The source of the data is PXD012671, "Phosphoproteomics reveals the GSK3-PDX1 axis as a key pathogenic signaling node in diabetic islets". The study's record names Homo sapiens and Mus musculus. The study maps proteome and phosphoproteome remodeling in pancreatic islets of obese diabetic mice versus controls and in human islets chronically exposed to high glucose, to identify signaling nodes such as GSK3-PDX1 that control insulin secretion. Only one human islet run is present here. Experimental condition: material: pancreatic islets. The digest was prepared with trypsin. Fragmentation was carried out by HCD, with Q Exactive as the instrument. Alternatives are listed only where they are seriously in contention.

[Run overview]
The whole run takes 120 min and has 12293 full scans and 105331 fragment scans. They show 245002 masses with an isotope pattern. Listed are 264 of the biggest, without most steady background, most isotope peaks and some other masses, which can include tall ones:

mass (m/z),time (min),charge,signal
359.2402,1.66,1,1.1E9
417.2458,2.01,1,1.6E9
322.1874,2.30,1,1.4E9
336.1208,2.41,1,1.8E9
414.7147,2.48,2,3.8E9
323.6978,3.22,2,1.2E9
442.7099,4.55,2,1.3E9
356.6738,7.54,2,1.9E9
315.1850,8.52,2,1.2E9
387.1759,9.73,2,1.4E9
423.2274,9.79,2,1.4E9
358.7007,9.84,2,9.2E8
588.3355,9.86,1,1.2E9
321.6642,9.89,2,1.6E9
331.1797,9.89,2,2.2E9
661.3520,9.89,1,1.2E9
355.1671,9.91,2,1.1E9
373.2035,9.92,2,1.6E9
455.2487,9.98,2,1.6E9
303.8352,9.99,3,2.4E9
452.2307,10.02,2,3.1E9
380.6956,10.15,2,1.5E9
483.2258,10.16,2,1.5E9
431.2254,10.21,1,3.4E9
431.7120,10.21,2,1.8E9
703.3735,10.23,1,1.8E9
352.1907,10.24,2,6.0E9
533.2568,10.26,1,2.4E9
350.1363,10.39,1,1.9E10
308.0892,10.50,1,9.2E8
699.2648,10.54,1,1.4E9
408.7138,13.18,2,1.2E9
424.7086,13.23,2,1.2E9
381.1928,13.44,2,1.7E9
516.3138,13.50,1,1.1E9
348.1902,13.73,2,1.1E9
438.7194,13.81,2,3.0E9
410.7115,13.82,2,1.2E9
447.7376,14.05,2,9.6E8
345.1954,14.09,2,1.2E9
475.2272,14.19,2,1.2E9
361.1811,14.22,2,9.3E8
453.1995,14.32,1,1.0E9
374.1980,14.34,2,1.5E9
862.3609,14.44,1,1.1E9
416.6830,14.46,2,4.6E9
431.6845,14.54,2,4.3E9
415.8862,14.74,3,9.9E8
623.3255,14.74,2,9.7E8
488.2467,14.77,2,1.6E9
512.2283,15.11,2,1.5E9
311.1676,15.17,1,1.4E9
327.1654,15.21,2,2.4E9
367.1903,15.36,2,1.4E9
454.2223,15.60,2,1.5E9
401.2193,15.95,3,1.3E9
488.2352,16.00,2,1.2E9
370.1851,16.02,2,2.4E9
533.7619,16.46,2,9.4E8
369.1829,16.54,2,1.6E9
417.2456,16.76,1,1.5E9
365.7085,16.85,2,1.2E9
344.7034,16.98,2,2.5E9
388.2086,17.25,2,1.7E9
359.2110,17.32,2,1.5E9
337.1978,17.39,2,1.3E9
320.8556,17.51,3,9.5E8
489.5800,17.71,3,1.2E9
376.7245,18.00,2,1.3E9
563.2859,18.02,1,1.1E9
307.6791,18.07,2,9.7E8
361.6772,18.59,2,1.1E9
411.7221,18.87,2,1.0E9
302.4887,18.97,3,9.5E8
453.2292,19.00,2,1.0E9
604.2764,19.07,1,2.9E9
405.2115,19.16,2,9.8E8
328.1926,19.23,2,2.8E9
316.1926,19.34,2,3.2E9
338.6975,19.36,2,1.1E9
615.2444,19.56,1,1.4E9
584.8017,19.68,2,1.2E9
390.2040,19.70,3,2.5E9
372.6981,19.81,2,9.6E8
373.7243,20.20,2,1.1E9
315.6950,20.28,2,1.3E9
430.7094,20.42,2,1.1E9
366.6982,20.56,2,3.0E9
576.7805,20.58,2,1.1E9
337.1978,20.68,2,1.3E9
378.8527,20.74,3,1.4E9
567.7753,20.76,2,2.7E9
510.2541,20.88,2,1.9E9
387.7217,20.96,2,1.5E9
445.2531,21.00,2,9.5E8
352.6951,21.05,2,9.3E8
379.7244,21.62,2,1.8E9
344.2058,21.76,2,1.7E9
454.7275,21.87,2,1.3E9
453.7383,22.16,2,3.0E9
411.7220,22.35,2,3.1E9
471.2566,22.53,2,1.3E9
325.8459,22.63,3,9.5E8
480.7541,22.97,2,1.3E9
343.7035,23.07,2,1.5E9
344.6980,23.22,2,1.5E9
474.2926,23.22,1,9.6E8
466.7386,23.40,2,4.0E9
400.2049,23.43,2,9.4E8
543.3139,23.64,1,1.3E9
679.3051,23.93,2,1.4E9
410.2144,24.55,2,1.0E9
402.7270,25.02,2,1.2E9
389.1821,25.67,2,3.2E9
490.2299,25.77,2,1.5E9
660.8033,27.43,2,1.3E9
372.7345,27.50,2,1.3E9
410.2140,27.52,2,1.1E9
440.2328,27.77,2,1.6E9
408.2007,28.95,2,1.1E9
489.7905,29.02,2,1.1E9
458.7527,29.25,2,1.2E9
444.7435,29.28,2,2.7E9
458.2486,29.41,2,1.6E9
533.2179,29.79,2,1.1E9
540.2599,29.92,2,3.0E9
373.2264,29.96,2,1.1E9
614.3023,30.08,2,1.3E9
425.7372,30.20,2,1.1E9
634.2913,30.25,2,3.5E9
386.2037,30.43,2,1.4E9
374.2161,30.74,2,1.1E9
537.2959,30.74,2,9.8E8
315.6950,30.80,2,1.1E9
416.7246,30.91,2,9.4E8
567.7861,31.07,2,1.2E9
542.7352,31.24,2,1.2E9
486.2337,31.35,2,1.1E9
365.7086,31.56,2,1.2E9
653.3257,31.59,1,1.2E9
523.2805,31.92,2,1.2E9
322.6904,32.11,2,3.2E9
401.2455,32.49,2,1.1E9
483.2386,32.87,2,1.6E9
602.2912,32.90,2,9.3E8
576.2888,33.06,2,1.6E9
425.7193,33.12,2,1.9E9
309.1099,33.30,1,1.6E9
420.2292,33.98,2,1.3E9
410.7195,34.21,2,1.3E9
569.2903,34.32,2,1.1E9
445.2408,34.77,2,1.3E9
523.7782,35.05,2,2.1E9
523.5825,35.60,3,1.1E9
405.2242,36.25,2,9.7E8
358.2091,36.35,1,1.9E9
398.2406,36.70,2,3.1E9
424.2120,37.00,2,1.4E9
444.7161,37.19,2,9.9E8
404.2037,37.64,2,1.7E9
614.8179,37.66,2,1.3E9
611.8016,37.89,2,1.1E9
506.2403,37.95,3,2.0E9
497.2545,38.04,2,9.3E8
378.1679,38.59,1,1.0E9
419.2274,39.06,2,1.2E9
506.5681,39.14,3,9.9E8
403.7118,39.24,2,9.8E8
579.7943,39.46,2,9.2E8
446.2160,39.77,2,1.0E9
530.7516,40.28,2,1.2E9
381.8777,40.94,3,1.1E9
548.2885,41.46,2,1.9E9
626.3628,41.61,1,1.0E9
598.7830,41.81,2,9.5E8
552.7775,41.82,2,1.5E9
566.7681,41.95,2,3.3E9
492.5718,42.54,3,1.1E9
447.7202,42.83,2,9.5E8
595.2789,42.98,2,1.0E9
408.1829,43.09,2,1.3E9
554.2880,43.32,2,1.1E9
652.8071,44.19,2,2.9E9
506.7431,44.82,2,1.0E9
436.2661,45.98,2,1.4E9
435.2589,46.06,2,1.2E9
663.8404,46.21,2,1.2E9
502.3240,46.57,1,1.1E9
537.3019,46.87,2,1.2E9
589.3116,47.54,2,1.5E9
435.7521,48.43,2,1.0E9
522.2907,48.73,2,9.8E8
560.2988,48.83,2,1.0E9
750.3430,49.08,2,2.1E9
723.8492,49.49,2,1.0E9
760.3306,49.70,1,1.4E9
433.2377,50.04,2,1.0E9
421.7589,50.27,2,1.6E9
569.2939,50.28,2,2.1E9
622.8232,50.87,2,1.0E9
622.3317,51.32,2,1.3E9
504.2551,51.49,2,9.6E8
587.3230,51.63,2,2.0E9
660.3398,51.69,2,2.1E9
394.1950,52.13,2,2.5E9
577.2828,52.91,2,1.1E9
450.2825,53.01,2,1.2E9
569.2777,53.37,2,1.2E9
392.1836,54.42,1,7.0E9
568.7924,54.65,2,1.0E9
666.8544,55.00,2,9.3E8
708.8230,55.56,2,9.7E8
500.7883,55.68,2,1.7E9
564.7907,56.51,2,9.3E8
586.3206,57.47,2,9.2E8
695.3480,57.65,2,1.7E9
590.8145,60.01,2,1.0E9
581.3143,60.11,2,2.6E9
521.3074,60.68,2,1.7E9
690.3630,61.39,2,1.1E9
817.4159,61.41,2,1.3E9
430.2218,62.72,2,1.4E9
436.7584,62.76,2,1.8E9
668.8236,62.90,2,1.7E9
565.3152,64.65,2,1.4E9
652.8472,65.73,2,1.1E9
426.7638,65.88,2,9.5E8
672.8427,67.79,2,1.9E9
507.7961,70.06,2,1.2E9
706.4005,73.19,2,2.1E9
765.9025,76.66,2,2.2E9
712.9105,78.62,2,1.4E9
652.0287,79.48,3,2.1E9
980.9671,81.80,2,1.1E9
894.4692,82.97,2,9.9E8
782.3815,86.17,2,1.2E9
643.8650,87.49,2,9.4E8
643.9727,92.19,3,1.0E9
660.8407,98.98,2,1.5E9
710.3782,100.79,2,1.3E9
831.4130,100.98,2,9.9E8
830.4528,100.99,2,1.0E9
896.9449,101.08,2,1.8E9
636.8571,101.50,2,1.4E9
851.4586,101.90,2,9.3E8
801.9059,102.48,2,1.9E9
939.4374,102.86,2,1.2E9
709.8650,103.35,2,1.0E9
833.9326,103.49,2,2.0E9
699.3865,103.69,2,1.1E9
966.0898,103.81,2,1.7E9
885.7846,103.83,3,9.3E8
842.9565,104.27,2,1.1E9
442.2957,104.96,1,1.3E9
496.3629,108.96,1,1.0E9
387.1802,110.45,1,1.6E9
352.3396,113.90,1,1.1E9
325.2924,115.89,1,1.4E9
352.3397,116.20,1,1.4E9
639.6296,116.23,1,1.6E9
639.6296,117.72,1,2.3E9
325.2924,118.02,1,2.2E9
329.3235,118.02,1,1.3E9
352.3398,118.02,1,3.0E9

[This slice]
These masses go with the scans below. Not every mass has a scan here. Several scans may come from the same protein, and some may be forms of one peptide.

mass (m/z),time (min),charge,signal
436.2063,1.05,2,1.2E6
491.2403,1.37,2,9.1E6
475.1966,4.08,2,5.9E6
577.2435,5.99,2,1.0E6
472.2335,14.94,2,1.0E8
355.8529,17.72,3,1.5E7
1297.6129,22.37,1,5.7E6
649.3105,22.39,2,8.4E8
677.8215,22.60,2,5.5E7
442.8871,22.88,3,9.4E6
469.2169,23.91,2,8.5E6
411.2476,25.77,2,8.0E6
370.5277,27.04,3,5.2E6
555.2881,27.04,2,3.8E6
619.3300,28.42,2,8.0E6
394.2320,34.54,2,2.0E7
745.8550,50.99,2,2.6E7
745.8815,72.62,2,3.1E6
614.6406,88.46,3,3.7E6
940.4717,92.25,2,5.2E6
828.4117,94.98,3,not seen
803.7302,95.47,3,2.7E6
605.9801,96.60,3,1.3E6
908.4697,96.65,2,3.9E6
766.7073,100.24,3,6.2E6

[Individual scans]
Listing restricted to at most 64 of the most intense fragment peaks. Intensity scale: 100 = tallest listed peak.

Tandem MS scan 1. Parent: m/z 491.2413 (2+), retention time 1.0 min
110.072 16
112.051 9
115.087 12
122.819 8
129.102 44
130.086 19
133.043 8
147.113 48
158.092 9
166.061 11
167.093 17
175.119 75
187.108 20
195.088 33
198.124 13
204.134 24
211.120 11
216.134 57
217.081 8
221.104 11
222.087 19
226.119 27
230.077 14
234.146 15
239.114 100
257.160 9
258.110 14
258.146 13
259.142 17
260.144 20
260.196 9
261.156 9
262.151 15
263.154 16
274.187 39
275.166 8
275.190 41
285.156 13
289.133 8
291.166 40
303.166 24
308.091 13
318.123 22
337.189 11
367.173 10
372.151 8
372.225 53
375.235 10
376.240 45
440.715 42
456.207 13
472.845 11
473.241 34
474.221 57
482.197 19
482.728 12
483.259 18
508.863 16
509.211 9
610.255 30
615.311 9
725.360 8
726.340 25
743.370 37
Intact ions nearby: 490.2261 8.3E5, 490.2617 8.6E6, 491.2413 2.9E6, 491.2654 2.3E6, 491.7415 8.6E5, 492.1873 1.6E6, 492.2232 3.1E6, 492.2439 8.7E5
ID: THQDQPQK
Confidence: 0.99
Matched peaks: 110.07 -> immonium H; 129.10 -> y1-18; 130.09 -> y1-17; 147.11 -> y1; 211.12 -> a2; 221.10 -> b2-18; 239.11 -> b2; 257.16 -> y2-18; 258.15 -> y2-17; 367.17 -> b3; 372.15 -> QDQ internal; 372.23 -> y3; 440.72 -> y7^2; 482.20 -> b4; 482.73 -> precursor-17^2; 483.26 -> y4-17; 509.21 -> HQDQ internal; 610.26 -> b5; 615.31 -> y5; 725.36 -> y6-18; 726.34 -> y6-17; 743.37 -> y6

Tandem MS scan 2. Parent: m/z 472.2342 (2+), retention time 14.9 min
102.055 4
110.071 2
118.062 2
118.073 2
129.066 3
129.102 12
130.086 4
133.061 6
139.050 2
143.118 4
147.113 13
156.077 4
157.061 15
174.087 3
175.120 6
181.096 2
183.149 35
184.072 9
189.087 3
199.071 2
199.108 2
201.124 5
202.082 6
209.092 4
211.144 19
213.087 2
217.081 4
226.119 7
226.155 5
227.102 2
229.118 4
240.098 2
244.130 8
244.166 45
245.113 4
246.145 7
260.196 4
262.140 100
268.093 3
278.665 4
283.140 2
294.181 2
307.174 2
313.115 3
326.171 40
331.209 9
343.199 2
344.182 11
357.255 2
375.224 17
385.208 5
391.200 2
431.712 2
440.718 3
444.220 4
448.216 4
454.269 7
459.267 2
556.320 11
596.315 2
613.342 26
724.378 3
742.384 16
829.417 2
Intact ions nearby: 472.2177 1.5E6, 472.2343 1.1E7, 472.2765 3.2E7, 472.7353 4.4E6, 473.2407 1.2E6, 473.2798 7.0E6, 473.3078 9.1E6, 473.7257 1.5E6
ID: [+57.0215]-GSEGPQGVR
Confidence: 0.80
Matched peaks: 102.06 -> immonium E; 174.09 -> a2; 175.12 -> y1; 184.07 -> b2-18; 202.08 -> b2; 278.67 -> y5^2; 307.17 -> y6^2; 313.12 -> b3-18; 331.21 -> y3; 459.27 -> y4; 556.32 -> y5; 596.32 -> y6-17; 613.34 -> y6; 724.38 -> y7-18; 742.38 -> y7; 829.42 -> y8

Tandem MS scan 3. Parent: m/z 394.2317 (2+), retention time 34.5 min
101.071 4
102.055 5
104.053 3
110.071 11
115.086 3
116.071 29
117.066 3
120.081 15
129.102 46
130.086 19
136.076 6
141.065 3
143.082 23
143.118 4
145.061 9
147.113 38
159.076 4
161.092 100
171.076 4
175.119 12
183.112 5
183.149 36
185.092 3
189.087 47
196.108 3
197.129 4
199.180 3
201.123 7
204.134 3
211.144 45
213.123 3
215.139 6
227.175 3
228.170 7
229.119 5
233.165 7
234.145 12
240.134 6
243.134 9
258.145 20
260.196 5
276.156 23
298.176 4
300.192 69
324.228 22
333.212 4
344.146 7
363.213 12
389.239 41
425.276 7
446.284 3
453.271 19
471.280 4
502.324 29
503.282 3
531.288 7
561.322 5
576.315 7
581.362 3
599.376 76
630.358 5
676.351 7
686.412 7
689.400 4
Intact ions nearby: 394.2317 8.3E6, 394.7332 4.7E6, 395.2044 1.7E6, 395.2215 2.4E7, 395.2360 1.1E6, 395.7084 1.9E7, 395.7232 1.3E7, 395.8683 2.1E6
ID: TSPILEK
Confidence: 0.99
Matched peaks: 102.06 -> immonium E; 129.10 -> y1-18; 130.09 -> y1-17; 147.11 -> y1; 161.09 -> a2; 171.08 -> b2-18; 183.15 -> PI-28 internal; 185.09 -> SP internal; 189.09 -> b2; 199.18 -> IL-28 internal; 211.14 -> PI internal; 215.14 -> LE-28 internal; 227.18 -> IL internal; 243.13 -> LE internal; 258.15 -> a3; 276.16 -> y2; 298.18 -> SPI internal; 300.19 -> y5^2; 324.23 -> PIL internal; 389.24 -> y3; 453.27 -> PILE internal; 502.32 -> y4; 581.36 -> y5-18; 599.38 -> y5; 686.41 -> y6

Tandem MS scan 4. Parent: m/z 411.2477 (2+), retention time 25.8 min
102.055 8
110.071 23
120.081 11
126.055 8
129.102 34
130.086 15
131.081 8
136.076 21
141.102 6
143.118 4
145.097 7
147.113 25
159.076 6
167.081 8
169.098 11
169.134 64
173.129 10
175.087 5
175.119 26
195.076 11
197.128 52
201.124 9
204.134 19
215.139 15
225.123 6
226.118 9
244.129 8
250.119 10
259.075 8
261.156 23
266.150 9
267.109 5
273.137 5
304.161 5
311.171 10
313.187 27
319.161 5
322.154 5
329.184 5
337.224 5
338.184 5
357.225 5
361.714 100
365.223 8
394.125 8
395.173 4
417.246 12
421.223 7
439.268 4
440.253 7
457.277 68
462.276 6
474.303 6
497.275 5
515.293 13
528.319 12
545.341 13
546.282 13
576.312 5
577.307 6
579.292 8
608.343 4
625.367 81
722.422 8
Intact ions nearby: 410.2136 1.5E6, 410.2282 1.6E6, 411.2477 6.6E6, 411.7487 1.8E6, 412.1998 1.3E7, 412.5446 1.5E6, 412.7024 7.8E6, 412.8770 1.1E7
ID: VPPAPVNK
Confidence: 0.99
Matched peaks: 129.10 -> y1-18; 130.09 -> y1-17; 141.10 -> PA-28 internal; 147.11 -> y1; 169.10 -> PA internal; 169.13 -> a2; 197.13 -> b2; 244.13 -> y2-17; 261.16 -> y2; 266.15 -> PPA internal; 311.17 -> PVN internal; 313.19 -> y6^2; 337.22 -> a4; 361.71 -> y7^2; 365.22 -> b4; 439.27 -> y4-18; 440.25 -> y4-17; 457.28 -> y4; 462.28 -> b5; 528.32 -> y5; 576.31 -> PPAPVN internal; 608.34 -> y6-17; 625.37 -> y6; 722.42 -> y7

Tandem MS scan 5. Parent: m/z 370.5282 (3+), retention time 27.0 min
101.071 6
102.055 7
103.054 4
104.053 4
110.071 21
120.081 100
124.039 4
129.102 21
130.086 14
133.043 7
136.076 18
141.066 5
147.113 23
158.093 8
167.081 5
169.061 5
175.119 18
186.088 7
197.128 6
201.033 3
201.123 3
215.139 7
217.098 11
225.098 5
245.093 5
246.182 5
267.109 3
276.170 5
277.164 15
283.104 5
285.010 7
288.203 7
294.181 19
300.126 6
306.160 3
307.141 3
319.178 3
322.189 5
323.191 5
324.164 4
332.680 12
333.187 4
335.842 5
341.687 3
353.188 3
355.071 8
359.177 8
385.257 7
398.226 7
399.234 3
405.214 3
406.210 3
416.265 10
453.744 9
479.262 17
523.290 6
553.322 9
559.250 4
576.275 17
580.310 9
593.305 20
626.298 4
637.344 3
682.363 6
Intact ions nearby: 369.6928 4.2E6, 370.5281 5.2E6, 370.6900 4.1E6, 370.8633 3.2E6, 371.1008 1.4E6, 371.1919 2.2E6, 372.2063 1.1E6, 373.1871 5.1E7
ID: NAELEHQLR
Confidence: 0.99
Matched peaks: 101.07 -> immonium Q; 102.06 -> immonium E; 110.07 -> immonium H; 158.09 -> a2; 169.06 -> b2-17; 175.12 -> y1; 186.09 -> b2; 277.16 -> y4^2; 288.20 -> y2; 332.68 -> y5-18^2; 341.69 -> y5^2; 398.23 -> y6^2; 399.23 -> y3-17; 416.27 -> y3; 453.74 -> y7-18^2; 553.32 -> y4; 682.36 -> y5

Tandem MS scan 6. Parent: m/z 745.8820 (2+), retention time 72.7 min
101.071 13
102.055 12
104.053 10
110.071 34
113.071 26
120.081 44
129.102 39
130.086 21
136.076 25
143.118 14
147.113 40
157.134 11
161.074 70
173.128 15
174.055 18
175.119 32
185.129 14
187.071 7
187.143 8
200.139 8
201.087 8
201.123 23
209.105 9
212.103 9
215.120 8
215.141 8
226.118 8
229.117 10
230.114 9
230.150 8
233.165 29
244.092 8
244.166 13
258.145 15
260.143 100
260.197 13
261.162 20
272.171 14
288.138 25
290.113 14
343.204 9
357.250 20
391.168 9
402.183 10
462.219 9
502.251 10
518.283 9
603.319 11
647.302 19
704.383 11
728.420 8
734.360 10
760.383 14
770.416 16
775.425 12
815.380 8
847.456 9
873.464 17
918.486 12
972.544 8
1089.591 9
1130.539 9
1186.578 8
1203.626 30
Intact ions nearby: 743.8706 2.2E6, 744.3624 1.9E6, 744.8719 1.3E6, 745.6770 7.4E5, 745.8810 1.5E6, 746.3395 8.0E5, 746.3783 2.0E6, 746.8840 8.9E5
ID: [+57.0215]-MVNSNLASVEELK
Confidence: 0.70
Matched peaks: 102.06 -> immonium E; 104.05 -> immonium M; 129.10 -> y1-18; 130.09 -> y1-17; 147.11 -> y1; 161.07 -> a1; 258.15 -> ASV internal; 260.14 -> a2; 260.20 -> y2; 288.14 -> b2; 402.18 -> b3; 518.28 -> y4; 704.38 -> y6; 775.43 -> y7; 1089.59 -> y10; 1186.58 -> y11-17; 1203.63 -> y11

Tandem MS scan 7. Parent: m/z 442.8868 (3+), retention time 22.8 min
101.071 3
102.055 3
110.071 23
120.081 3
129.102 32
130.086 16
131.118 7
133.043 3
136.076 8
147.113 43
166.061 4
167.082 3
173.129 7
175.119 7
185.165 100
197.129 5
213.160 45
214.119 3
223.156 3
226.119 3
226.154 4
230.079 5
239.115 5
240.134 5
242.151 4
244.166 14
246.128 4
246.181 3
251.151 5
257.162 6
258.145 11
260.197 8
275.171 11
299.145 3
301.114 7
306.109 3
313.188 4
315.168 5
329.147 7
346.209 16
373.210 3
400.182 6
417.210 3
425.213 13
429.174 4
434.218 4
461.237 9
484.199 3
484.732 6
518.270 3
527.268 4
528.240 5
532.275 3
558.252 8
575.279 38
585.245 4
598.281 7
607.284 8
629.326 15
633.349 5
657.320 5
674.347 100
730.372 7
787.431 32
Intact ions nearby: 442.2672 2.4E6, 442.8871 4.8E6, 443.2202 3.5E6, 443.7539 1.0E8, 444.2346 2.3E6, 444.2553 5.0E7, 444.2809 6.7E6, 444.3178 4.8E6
ID: IC[+57.0215]SVHTPSSNPK
Confidence: 0.99
Matched peaks: 110.07 -> immonium H; 129.10 -> y1-18; 130.09 -> y1-17; 133.04 -> immonium C(cam); 147.11 -> y1; 214.12 -> y4-18^2; 226.15 -> y2-18; 244.17 -> y2; 246.13 -> a2; 299.15 -> b5^2; 315.17 -> y6^2; 425.21 -> y8-18^2; 434.22 -> y8^2; 484.20 -> C[+57.0215]SVH internal; 518.27 -> y10-18^2; 527.27 -> y10^2; 532.28 -> y5; 598.28 -> y11-18^2; 607.28 -> y11^2; 629.33 -> y6; 730.37 -> y7

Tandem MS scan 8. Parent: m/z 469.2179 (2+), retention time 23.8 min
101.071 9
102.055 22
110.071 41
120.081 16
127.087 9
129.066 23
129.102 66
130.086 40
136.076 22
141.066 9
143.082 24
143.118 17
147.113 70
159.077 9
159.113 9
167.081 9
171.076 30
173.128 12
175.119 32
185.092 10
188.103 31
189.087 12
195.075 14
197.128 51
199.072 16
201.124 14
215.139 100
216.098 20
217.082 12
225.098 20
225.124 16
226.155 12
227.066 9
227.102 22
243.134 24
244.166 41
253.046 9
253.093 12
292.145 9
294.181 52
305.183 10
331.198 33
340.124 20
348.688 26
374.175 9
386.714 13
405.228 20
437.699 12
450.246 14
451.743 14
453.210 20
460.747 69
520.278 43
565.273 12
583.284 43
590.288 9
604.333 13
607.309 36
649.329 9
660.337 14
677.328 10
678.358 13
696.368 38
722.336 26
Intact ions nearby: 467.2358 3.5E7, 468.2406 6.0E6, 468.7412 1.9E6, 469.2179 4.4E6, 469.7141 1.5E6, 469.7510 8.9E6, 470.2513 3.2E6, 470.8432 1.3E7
ID: NTDSPEFK
Confidence: 0.99
Matched peaks: 102.06 -> immonium E; 120.08 -> immonium F; 129.10 -> y1-18; 130.09 -> y1-17; 147.11 -> y1; 188.10 -> a2; 199.07 -> b2-17; 216.10 -> b2; 294.18 -> y2; 520.28 -> y4; 590.29 -> y5-17; 607.31 -> y5; 722.34 -> y6

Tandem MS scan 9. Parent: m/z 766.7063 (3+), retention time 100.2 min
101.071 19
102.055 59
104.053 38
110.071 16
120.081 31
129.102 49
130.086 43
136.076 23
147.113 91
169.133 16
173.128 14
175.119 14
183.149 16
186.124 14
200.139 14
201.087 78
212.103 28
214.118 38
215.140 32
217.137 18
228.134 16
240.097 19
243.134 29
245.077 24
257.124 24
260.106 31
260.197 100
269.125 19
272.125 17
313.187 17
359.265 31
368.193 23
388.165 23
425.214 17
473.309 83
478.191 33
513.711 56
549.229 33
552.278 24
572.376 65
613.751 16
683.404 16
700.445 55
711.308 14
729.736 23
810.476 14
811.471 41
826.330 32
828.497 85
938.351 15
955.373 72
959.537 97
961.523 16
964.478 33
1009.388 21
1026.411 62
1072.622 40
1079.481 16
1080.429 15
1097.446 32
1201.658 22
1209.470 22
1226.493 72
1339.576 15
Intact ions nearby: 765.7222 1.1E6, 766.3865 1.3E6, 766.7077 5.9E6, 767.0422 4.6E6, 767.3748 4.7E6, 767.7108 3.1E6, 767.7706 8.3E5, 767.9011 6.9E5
ID: PNGVGNGDDEAAELMQQVNVLK
Confidence: 0.55
Lower-ranked matches: NPGVGNGDDEAAELMQQVNVLK [0.20]
These differ by one swap of neighbours.
Matched peaks for the first candidate: 101.07 -> immonium Q; 102.06 -> immonium E; 104.05 -> immonium M; 129.10 -> y1-18; 130.09 -> y1-17; 147.11 -> y1; 186.12 -> VN-28 internal; 200.14 -> QV-28 internal; 201.09 -> EA internal; 212.10 -> b2; 214.12 -> VN internal; 215.14 -> EL-28 internal; 228.13 -> QV internal; 243.13 -> EL internal; 245.08 -> DE internal; 257.12 -> QQ internal; 260.11 -> MQ internal; 260.20 -> y2; 269.13 -> b3; 272.13 -> EAA internal; 313.19 -> VNV internal; 359.27 -> y3; 368.19 -> b4; 388.17 -> MQQ internal; 425.21 -> b5; 473.31 -> y4; 572.38 -> y5; 683.40 -> y6-17; 711.31 -> b8; 811.47 -> y7-17; 826.33 -> b9; 828.50 -> y7; 938.35 -> b10-17; 955.37 -> b10; 959.54 -> y8; 1009.39 -> b11-17; 1026.41 -> b11; 1072.62 -> y9; 1080.43 -> b12-17; 1097.45 -> b12; 1201.66 -> y10; 1209.47 -> b13-17; 1226.49 -> b13; 1339.58 -> b14

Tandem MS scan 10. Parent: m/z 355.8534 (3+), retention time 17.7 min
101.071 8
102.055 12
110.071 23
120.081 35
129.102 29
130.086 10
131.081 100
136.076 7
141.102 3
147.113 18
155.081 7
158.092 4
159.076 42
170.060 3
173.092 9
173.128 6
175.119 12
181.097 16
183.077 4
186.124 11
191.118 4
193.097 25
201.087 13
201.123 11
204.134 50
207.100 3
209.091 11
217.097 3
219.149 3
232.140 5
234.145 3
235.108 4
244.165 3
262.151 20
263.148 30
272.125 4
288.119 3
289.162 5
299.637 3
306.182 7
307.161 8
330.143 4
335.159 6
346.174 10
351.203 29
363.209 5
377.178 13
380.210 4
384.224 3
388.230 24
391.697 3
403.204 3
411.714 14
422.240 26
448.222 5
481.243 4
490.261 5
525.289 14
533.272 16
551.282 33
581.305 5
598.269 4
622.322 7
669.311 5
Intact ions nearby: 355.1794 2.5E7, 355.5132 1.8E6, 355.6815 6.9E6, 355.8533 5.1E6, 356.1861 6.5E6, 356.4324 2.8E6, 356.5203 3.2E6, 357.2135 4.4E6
ID: EPNSLHGGVR
Confidence: 0.90
Matched peaks: 102.06 -> a1; 110.07 -> immonium H; 158.09 -> y1-17; 175.12 -> y1; 209.09 -> b2-18; 263.15 -> y5^2; 363.21 -> y7^2; 388.23 -> y4; 411.71 -> y8-17^2; 525.29 -> y5; 533.27 -> precursor^2

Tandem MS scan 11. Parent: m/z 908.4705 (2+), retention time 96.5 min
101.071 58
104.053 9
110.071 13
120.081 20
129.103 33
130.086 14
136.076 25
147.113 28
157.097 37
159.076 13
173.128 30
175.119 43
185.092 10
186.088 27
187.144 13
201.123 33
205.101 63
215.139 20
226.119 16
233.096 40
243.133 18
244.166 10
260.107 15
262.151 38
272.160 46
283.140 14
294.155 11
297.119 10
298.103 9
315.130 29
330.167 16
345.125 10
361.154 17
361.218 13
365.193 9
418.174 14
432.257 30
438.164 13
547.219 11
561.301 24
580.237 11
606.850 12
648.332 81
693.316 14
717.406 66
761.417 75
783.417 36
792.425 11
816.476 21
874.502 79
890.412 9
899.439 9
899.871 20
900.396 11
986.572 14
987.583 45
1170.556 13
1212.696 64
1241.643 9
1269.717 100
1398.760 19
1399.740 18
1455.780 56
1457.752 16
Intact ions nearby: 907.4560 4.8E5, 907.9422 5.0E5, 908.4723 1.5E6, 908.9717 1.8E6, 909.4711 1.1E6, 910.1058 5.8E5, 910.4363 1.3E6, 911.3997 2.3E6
ID: TMQGEGPQLLLSEAVSR
Confidence: 0.99
Matched peaks: 101.07 -> immonium Q; 104.05 -> immonium M; 173.13 -> LS-28 internal; 175.12 -> y1; 186.09 -> QG internal; 201.12 -> LS internal; 205.10 -> a2; 226.12 -> PQ internal; 233.10 -> b2; 260.11 -> MQ internal; 262.15 -> y2; 283.14 -> GPQ internal; 297.12 -> QGE-18 internal; 315.13 -> QGE internal; 330.17 -> LSE internal; 361.15 -> b3; 361.22 -> y3; 418.17 -> b4; 432.26 -> y4; 547.22 -> b5; 561.30 -> y5; 606.85 -> y11^2; 648.33 -> y6; 761.42 -> y7; 783.42 -> y15-18^2; 792.43 -> y15^2; 874.50 -> y8; 987.58 -> y9; 1212.70 -> y11; 1269.72 -> y12; 1398.76 -> y13; 1455.78 -> y14

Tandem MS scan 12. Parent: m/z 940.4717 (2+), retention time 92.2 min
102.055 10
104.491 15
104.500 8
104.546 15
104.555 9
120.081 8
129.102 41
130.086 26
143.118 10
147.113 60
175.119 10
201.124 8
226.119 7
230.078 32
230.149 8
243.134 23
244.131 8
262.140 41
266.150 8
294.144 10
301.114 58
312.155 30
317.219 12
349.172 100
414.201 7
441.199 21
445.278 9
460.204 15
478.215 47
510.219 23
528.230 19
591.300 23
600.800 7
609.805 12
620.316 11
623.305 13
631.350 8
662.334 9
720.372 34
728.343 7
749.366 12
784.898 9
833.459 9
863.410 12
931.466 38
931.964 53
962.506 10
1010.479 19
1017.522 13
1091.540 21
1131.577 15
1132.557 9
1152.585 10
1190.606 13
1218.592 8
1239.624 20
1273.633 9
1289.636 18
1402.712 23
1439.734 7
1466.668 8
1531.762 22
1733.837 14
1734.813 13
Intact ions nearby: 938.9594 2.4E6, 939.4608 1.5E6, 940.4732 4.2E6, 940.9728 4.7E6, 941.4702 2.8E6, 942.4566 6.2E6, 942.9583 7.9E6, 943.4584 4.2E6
ID: KDLLSDC[+57.0215]SVISASLEDK
Confidence: 0.75
Lower-ranked matches: KDLLSDC[+57.0215]SVISALSEDK [0.15]
These differ by one swap of neighbours.
Matched peaks for the first candidate: 102.06 -> immonium E; 129.10 -> y1-18; 130.09 -> y1-17; 147.11 -> y1; 226.12 -> b2-18; 244.13 -> b2; 262.14 -> y2; 460.20 -> b8^2; 591.30 -> y5; 600.80 -> b11-18^2; 609.81 -> b11^2; 662.33 -> y6; 749.37 -> y7; 931.47 -> precursor-18^2; 931.96 -> precursor-17^2; 1131.58 -> b10; 1218.59 -> b11; 1289.64 -> b12; 1733.84 -> b16; 1734.81 -> y16-17
Likely co-fragmented peptide: NDALEM[+15.9949]VEETTWQGLK/2 at m/z 940.44, with 230.08 -> b2; 301.11 -> b3; 317.22 -> y3; 414.20 -> b4; 445.28 -> y4; 1091.54 -> y9; 1190.61 -> y10

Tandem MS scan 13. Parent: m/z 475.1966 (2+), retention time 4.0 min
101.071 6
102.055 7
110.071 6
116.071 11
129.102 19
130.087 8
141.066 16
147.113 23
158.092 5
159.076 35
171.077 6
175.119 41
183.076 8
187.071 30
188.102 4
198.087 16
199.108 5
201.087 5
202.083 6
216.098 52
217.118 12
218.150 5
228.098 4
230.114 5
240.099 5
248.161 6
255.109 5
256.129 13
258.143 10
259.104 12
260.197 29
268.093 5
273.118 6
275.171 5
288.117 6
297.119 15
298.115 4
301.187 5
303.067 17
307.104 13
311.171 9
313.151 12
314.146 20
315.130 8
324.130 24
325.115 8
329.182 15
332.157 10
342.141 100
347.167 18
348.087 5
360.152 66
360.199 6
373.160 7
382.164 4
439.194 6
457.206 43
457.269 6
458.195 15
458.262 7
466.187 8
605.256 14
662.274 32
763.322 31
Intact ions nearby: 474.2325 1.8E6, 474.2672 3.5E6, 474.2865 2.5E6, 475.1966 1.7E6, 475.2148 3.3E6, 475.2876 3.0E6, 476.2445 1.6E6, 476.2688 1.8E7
ID: GETGEQ[+0.9840]GDR
Confidence: 0.95
Matched peaks: 102.06 -> immonium E; 158.09 -> y1-17; 159.08 -> a2; 175.12 -> y1; 187.07 -> b2; 273.12 -> y2-17; 288.12 -> b3; 347.17 -> y3; 373.16 -> y7-18^2; 382.16 -> y7^2; 458.20 -> y4-18; 466.19 -> precursor-18^2; 605.26 -> y5; 662.27 -> y6; 763.32 -> y7

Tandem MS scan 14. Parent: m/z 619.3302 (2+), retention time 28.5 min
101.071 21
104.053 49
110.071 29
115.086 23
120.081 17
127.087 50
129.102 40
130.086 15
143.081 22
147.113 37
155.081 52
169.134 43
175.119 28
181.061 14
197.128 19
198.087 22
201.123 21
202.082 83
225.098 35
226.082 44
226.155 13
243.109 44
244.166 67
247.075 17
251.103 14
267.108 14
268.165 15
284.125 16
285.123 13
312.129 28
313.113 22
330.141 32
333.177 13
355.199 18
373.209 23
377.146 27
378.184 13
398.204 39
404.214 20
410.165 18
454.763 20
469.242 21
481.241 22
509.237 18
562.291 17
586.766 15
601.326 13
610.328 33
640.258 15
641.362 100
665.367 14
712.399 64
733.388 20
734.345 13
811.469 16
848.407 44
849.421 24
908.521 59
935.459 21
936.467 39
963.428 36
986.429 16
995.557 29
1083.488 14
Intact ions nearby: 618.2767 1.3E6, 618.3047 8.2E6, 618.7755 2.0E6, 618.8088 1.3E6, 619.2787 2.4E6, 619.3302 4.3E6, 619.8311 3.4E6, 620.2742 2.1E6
ID: QNSPVAPTAQPK
Confidence: 0.99
Matched peaks: 101.07 -> a1; 129.10 -> y1-18; 130.09 -> y1-17; 147.11 -> y1; 169.13 -> PV-28 internal; 197.13 -> PV internal; 202.08 -> NS internal; 225.10 -> b2-18; 226.08 -> b2-17; 226.16 -> y2-18; 243.11 -> b2; 244.17 -> y2; 268.17 -> PVA internal; 312.13 -> b3-18; 313.11 -> b3-17; 330.14 -> b3; 355.20 -> y3-17; 398.20 -> NSPV internal; 410.17 -> b4-17; 454.76 -> y9^2; 509.24 -> b5-17; 610.33 -> precursor-18^2; 641.36 -> y6; 712.40 -> y7; 811.47 -> y8; 908.52 -> y9; 995.56 -> y10

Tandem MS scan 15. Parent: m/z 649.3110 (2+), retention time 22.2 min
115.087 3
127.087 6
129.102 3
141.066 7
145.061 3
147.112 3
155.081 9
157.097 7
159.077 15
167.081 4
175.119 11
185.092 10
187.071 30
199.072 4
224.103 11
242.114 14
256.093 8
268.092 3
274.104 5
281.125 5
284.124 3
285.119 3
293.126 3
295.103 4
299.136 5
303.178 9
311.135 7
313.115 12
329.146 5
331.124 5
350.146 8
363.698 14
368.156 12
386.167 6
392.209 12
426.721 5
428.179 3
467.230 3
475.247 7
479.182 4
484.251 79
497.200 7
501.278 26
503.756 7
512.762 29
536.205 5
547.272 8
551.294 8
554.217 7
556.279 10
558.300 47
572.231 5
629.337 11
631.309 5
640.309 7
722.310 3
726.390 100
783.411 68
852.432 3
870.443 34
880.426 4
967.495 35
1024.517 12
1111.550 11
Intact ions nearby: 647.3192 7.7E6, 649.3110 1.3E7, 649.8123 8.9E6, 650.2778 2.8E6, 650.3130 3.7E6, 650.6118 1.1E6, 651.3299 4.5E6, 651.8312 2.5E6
ID: GESGPSGPAGPTGAR
Confidence: 0.99
Matched peaks: 127.09 -> GP-28 internal; 145.06 -> SG internal; 155.08 -> GP internal; 157.10 -> PS-28 internal; 159.08 -> a2; 167.08 -> PS-18 internal; 175.12 -> y1; 185.09 -> PS internal; 187.07 -> b2; 224.10 -> SGP-18 internal; 242.11 -> SGP internal; 256.09 -> b3-18; 274.10 -> b3; 299.14 -> GPSG internal; 303.18 -> y3; 313.12 -> b4-18; 329.15 -> SGPS internal; 331.12 -> b4; 363.70 -> y8^2; 392.21 -> y9^2; 426.72 -> y10-18^2; 428.18 -> b5; 475.25 -> y11-18^2; 484.25 -> y11^2; 497.20 -> b6-18; 501.28 -> y5; 503.76 -> y12-18^2; 512.76 -> y12^2; 547.27 -> y13-18^2; 554.22 -> b7-18; 556.28 -> y13^2; 558.30 -> y6; 572.23 -> b7; 629.34 -> y7; 640.31 -> precursor-18^2; 722.31 -> b9-18; 726.39 -> y8; 783.41 -> y9; 852.43 -> y10-18; 870.44 -> y10; 967.50 -> y11; 1024.52 -> y12; 1111.55 -> y13

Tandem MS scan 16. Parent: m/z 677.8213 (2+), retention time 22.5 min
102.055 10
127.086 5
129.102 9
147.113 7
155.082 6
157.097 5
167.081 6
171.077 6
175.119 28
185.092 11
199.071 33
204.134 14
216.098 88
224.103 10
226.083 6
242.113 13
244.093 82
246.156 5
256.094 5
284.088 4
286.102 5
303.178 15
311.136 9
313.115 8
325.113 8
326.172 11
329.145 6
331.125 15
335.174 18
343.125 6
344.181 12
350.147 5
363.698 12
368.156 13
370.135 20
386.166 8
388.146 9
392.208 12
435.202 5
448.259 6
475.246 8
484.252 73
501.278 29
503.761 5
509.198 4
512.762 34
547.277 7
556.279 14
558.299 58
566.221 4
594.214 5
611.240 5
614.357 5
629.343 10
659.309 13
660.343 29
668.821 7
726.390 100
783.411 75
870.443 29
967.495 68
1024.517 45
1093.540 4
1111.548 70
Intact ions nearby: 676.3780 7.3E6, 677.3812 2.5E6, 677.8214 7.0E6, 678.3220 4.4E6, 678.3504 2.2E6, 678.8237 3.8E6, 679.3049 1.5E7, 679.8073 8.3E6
ID: [+57.0215]-GESGPSGPAGPTGAR
Confidence: 0.50
Lower-ranked matches: GE[+57.0215]SGPSGPAGPTGAR [0.10]
The site of the modification is ambiguous.
Matched peaks for the first candidate: 102.06 -> immonium E; 127.09 -> GP-28 internal; 155.08 -> GP internal; 157.10 -> PS-28 internal; 167.08 -> PS-18 internal; 175.12 -> y1; 185.09 -> PS internal; 216.10 -> a2; 224.10 -> SGP-18 internal; 226.08 -> b2-18; 242.11 -> SGP internal; 244.09 -> b2; 246.16 -> y2; 303.18 -> y3; 313.12 -> b3-18; 329.15 -> SGPS internal; 331.13 -> b3; 363.70 -> y8^2; 370.14 -> b4-18; 388.15 -> b4; 392.21 -> y9^2; 475.25 -> y11-18^2; 484.25 -> y11^2; 501.28 -> y5; 503.76 -> y12-18^2; 512.76 -> y12^2; 547.28 -> y13-18^2; 556.28 -> y13^2; 558.30 -> y6; 611.24 -> b7-18; 629.34 -> y7; 668.82 -> precursor-18^2; 726.39 -> y8; 783.41 -> y9; 870.44 -> y10; 967.50 -> y11; 1024.52 -> y12; 1093.54 -> y13-18; 1111.55 -> y13

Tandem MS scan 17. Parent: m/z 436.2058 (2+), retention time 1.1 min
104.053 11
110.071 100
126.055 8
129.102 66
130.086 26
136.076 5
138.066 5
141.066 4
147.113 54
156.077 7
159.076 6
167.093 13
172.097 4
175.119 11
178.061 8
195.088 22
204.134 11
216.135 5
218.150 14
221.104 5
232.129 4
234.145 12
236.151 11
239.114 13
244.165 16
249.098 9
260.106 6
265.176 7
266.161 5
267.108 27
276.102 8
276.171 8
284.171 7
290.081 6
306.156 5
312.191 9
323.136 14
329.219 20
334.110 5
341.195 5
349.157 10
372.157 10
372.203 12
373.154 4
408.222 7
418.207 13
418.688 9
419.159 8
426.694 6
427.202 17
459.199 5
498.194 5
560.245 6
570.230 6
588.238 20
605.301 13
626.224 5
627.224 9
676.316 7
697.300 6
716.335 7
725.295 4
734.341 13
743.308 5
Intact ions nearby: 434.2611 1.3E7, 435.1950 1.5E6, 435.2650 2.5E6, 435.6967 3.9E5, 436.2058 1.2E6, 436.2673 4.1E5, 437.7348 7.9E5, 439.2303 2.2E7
ID: HETYGHK
Confidence: 0.99
Matched peaks: 110.07 -> immonium H; 129.10 -> y1-18; 130.09 -> y1-17; 136.08 -> immonium Y; 147.11 -> y1; 167.09 -> GH-28 internal; 195.09 -> GH internal; 239.11 -> a2; 249.10 -> b2-18; 266.16 -> y2-18; 267.11 -> b2; 284.17 -> y2; 341.20 -> y3; 427.20 -> precursor-18^2; 459.20 -> TYGH internal; 560.25 -> a5; 570.23 -> b5-18; 588.24 -> b5; 605.30 -> y5; 697.30 -> a6; 716.34 -> y6-18; 725.30 -> b6; 734.34 -> y6

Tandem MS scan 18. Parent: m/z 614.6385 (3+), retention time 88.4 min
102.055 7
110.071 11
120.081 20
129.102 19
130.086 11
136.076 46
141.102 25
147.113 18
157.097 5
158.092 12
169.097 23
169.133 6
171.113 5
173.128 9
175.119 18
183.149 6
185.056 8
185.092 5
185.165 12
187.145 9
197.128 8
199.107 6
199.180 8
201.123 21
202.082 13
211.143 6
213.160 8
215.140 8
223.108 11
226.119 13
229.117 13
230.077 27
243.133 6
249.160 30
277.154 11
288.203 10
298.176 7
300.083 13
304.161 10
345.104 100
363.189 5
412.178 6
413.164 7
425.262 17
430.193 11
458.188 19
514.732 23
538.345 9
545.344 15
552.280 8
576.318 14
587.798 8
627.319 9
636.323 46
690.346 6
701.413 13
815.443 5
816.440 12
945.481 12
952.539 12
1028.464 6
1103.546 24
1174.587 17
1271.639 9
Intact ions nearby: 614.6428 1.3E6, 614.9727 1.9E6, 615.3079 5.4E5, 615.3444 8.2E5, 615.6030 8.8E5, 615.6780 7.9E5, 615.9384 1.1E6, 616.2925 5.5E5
ID: [+57.0215]-GDDLLPAGTEDYIHIR
Confidence: 0.75
Matched peaks: 102.06 -> immonium E; 110.07 -> immonium H; 136.08 -> immonium Y; 141.10 -> PA-28 internal; 158.09 -> y1-17; 169.10 -> PA internal; 175.12 -> y1; 183.15 -> LP-28 internal; 201.12 -> DL-28 internal; 202.08 -> a2; 211.14 -> LP internal; 226.12 -> PAG internal; 229.12 -> DL internal; 230.08 -> b2; 249.16 -> YI-28 internal; 277.15 -> YI internal; 288.20 -> y2; 345.10 -> b3; 425.26 -> y3; 430.19 -> a4; 458.19 -> b4; 538.35 -> y4; 552.28 -> y9^2; 587.80 -> y10^2; 627.32 -> y11-18^2; 636.32 -> y11^2; 701.41 -> y5; 816.44 -> y6; 945.48 -> y7; 1103.55 -> y9; 1174.59 -> y10; 1271.64 -> y11

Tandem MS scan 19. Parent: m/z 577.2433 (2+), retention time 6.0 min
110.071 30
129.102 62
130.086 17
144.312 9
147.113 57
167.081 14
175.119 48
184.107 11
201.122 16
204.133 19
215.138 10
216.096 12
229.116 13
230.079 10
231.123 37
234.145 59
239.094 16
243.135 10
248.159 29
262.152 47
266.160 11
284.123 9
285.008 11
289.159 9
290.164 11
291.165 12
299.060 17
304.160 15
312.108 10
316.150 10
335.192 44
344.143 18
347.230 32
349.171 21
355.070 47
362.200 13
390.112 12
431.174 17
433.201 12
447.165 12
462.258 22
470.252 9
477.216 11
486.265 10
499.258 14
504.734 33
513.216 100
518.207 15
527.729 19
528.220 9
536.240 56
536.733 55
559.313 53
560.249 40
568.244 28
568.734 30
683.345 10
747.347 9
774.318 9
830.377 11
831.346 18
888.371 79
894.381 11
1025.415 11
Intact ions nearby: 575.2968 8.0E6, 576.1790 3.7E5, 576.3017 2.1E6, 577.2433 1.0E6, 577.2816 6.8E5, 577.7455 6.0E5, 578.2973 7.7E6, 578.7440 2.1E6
ID: QMM[+15.9949]TM[+15.9949]HNTK
Confidence: 0.99
Matched peaks: 110.07 -> immonium H; 129.10 -> y1-18; 130.09 -> y1-17; 147.11 -> y1; 248.16 -> y2; 362.20 -> y3; 390.11 -> b3-17; 499.26 -> y4; 513.22 -> y8^2; 568.24 -> precursor-18^2; 568.73 -> precursor-17^2; 683.35 -> y6-64; 747.35 -> y6; 830.38 -> y7-64; 894.38 -> y7; 1025.42 -> y8

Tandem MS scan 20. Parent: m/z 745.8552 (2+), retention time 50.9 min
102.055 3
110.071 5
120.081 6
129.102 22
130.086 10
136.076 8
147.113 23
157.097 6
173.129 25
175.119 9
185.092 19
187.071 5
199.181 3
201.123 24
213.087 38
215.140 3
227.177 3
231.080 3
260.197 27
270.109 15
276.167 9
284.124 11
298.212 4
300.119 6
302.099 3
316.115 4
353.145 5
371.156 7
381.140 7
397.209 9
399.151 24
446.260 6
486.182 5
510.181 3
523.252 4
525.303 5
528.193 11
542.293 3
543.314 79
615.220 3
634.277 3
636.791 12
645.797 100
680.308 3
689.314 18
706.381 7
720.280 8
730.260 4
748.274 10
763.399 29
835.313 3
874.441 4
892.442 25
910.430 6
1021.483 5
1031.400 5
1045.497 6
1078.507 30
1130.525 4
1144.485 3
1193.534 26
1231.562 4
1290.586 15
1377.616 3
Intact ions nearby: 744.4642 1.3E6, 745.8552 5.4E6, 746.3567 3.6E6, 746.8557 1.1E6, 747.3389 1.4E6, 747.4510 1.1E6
ID: ISPDGEEGYPGELK
Confidence: 0.99
Matched peaks: 102.06 -> immonium E; 129.10 -> y1-18; 130.09 -> y1-17; 136.08 -> immonium Y; 147.11 -> y1; 157.10 -> SP-28 internal; 173.13 -> a2; 185.09 -> SP internal; 187.07 -> GE internal; 201.12 -> b2; 213.09 -> PD internal; 260.20 -> y2; 270.11 -> PDG internal; 284.12 -> PGE internal; 300.12 -> SPD internal; 302.10 -> DGE internal; 316.12 -> GEE internal; 397.21 -> PGEL internal; 399.15 -> PDGE internal; 446.26 -> y4; 525.30 -> y5-18; 528.19 -> PDGEE internal; 543.31 -> y5; 636.79 -> y12-18^2; 645.80 -> y12^2; 680.31 -> y13-18^2; 689.31 -> y13^2; 706.38 -> y6; 763.40 -> y7; 892.44 -> y8; 1021.48 -> y9; 1078.51 -> y10; 1193.53 -> y11; 1290.59 -> y12; 1377.62 -> y13

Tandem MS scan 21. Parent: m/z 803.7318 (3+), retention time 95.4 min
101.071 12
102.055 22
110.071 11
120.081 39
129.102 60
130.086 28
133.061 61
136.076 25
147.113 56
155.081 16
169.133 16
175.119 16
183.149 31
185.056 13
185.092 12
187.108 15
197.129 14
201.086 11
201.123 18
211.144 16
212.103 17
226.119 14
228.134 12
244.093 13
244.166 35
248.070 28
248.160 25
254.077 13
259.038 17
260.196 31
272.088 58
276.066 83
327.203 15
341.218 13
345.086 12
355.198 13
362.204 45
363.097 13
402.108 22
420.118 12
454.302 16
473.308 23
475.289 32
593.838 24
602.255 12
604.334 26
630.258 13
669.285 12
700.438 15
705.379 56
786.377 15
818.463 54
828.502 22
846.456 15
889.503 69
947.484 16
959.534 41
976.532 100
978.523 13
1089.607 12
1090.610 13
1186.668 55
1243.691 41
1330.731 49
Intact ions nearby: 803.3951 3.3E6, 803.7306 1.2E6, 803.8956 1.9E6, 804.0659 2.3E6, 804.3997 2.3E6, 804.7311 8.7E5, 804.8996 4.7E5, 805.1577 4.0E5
ID: KNPGVGN[-17.0265]GDDEAAELMQQVNVLK
Confidence: 0.15
Lower-ranked matches: KN[-17.0265]PGVGNGDDEAAELMQQVNVLK [0.10]
The site of the modification is ambiguous.
Matched peaks for the first candidate: 101.07 -> immonium Q; 102.06 -> immonium E; 129.10 -> y1-18; 130.09 -> y1-17; 147.11 -> y1; 226.12 -> b2-17; 260.20 -> y2; 473.31 -> y4; 669.29 -> b14^2; 700.44 -> y6; 828.50 -> y7; 959.53 -> y8

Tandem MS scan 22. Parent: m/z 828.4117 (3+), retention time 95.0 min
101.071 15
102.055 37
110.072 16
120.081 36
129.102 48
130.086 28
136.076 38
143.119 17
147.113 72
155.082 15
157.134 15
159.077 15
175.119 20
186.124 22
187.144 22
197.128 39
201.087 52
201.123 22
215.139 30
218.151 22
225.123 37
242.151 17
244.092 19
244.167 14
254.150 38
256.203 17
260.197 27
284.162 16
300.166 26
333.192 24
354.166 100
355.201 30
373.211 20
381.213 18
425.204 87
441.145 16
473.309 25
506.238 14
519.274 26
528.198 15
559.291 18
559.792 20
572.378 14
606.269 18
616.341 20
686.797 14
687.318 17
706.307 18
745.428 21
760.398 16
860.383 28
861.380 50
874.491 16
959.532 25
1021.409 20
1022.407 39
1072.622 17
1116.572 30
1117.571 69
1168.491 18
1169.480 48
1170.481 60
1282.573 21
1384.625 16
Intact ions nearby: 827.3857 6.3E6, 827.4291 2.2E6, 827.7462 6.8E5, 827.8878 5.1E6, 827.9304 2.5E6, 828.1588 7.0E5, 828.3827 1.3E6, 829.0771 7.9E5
ID: [+57.0215]-KNPGVGNGDDEAAELMQQVNVLK
Confidence: 0.85
Matched peaks: 101.07 -> immonium Q; 102.06 -> immonium E; 129.10 -> y1-18; 130.09 -> y1-17; 147.11 -> y1; 186.12 -> b1; 260.20 -> y2; 300.17 -> b2; 473.31 -> y4; 572.38 -> y5; 606.27 -> b12^2; 706.31 -> b14^2; 959.53 -> y8; 1072.62 -> y9; 1282.57 -> b13

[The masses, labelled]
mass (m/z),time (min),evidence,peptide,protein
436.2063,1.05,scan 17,HETYGHK,CCL28
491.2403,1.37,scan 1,THQDQPQK,CACNA2D2
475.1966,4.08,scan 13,GETGEQ[+0.9840]GDR,COL1A1
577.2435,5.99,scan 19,QMM[+15.9949]TM[+15.9949]HNTK,MT-ATP6
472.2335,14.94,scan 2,[+57.0215]-GSEGPQGVR (uncertain),"COL1A1, if the peptide is right"
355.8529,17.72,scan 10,EPNSLHGGVR,GALM
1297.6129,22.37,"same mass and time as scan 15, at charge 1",GESGPSGPAGPTGAR,COL1A1
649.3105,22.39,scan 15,GESGPSGPAGPTGAR,COL1A1
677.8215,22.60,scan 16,[+57.0215]-GESGPSGPAGPTGAR (only a guess),"COL1A1, if the peptide is right"
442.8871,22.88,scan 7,IC[+57.0215]SVHTPSSNPK,ADAM10
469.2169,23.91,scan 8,NTDSPEFK,CC2D1A
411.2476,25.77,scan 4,VPPAPVNK,CC2D1A
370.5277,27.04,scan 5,NAELEHQLR,HOMER3
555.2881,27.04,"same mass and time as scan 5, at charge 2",NAELEHQLR,HOMER3
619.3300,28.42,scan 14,QNSPVAPTAQPK,CC2D1A
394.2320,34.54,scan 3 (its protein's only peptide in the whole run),TSPILEK,Lcorl (rests on one peptide)
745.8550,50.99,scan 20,ISPDGEEGYPGELK,GALM
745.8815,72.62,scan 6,[+57.0215]-MVNSNLASVEELK (uncertain),"PDHA1, if the peptide is right"
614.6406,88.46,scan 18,[+57.0215]-GDDLLPAGTEDYIHIR (uncertain),"EIF1 (or a close relative), if the peptide is right"
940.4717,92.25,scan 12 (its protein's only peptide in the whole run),KDLLSDC[+57.0215]SVISASLEDK (uncertain),"Kif20a, if the peptide is right (rests on one peptide)"
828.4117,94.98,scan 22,[+57.0215]-KNPGVGNGDDEAAELMQQVNVLK,MAPRE1
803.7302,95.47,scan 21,KNPGVGN[-17.0265]GDDEAAELMQQVNVLK (only a guess),"MAPRE1, if the peptide is right"
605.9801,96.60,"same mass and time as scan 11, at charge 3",TMQGEGPQLLLSEAVSR,BAG6
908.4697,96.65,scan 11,TMQGEGPQLLLSEAVSR,BAG6
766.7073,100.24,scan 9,PNGVGNGDDEAAELMQQVNVLK (uncertain),-

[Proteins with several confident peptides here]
- Scans 4, 8 and 14: 3 peptides of Coiled-coil and C2 domain-containing protein 1A (CC2D1A, Q6P1N0). These scans cover residues 453-464, 548-555 and 704-711 of its 951 residues.
- Scans 10 and 20: 2 peptides of Galactose mutarotase (GALM, Q96C23). These scans cover residues 102-111 and 132-145 of its 342 residues.
- Scans 13 and 15: 2 peptides of Collagen alpha-1(I) chain (COL1A1, P02452). These scans cover residues 782-796 and 1097-1105 of its 1464 residues. Scans 2 and 16 may belong here too.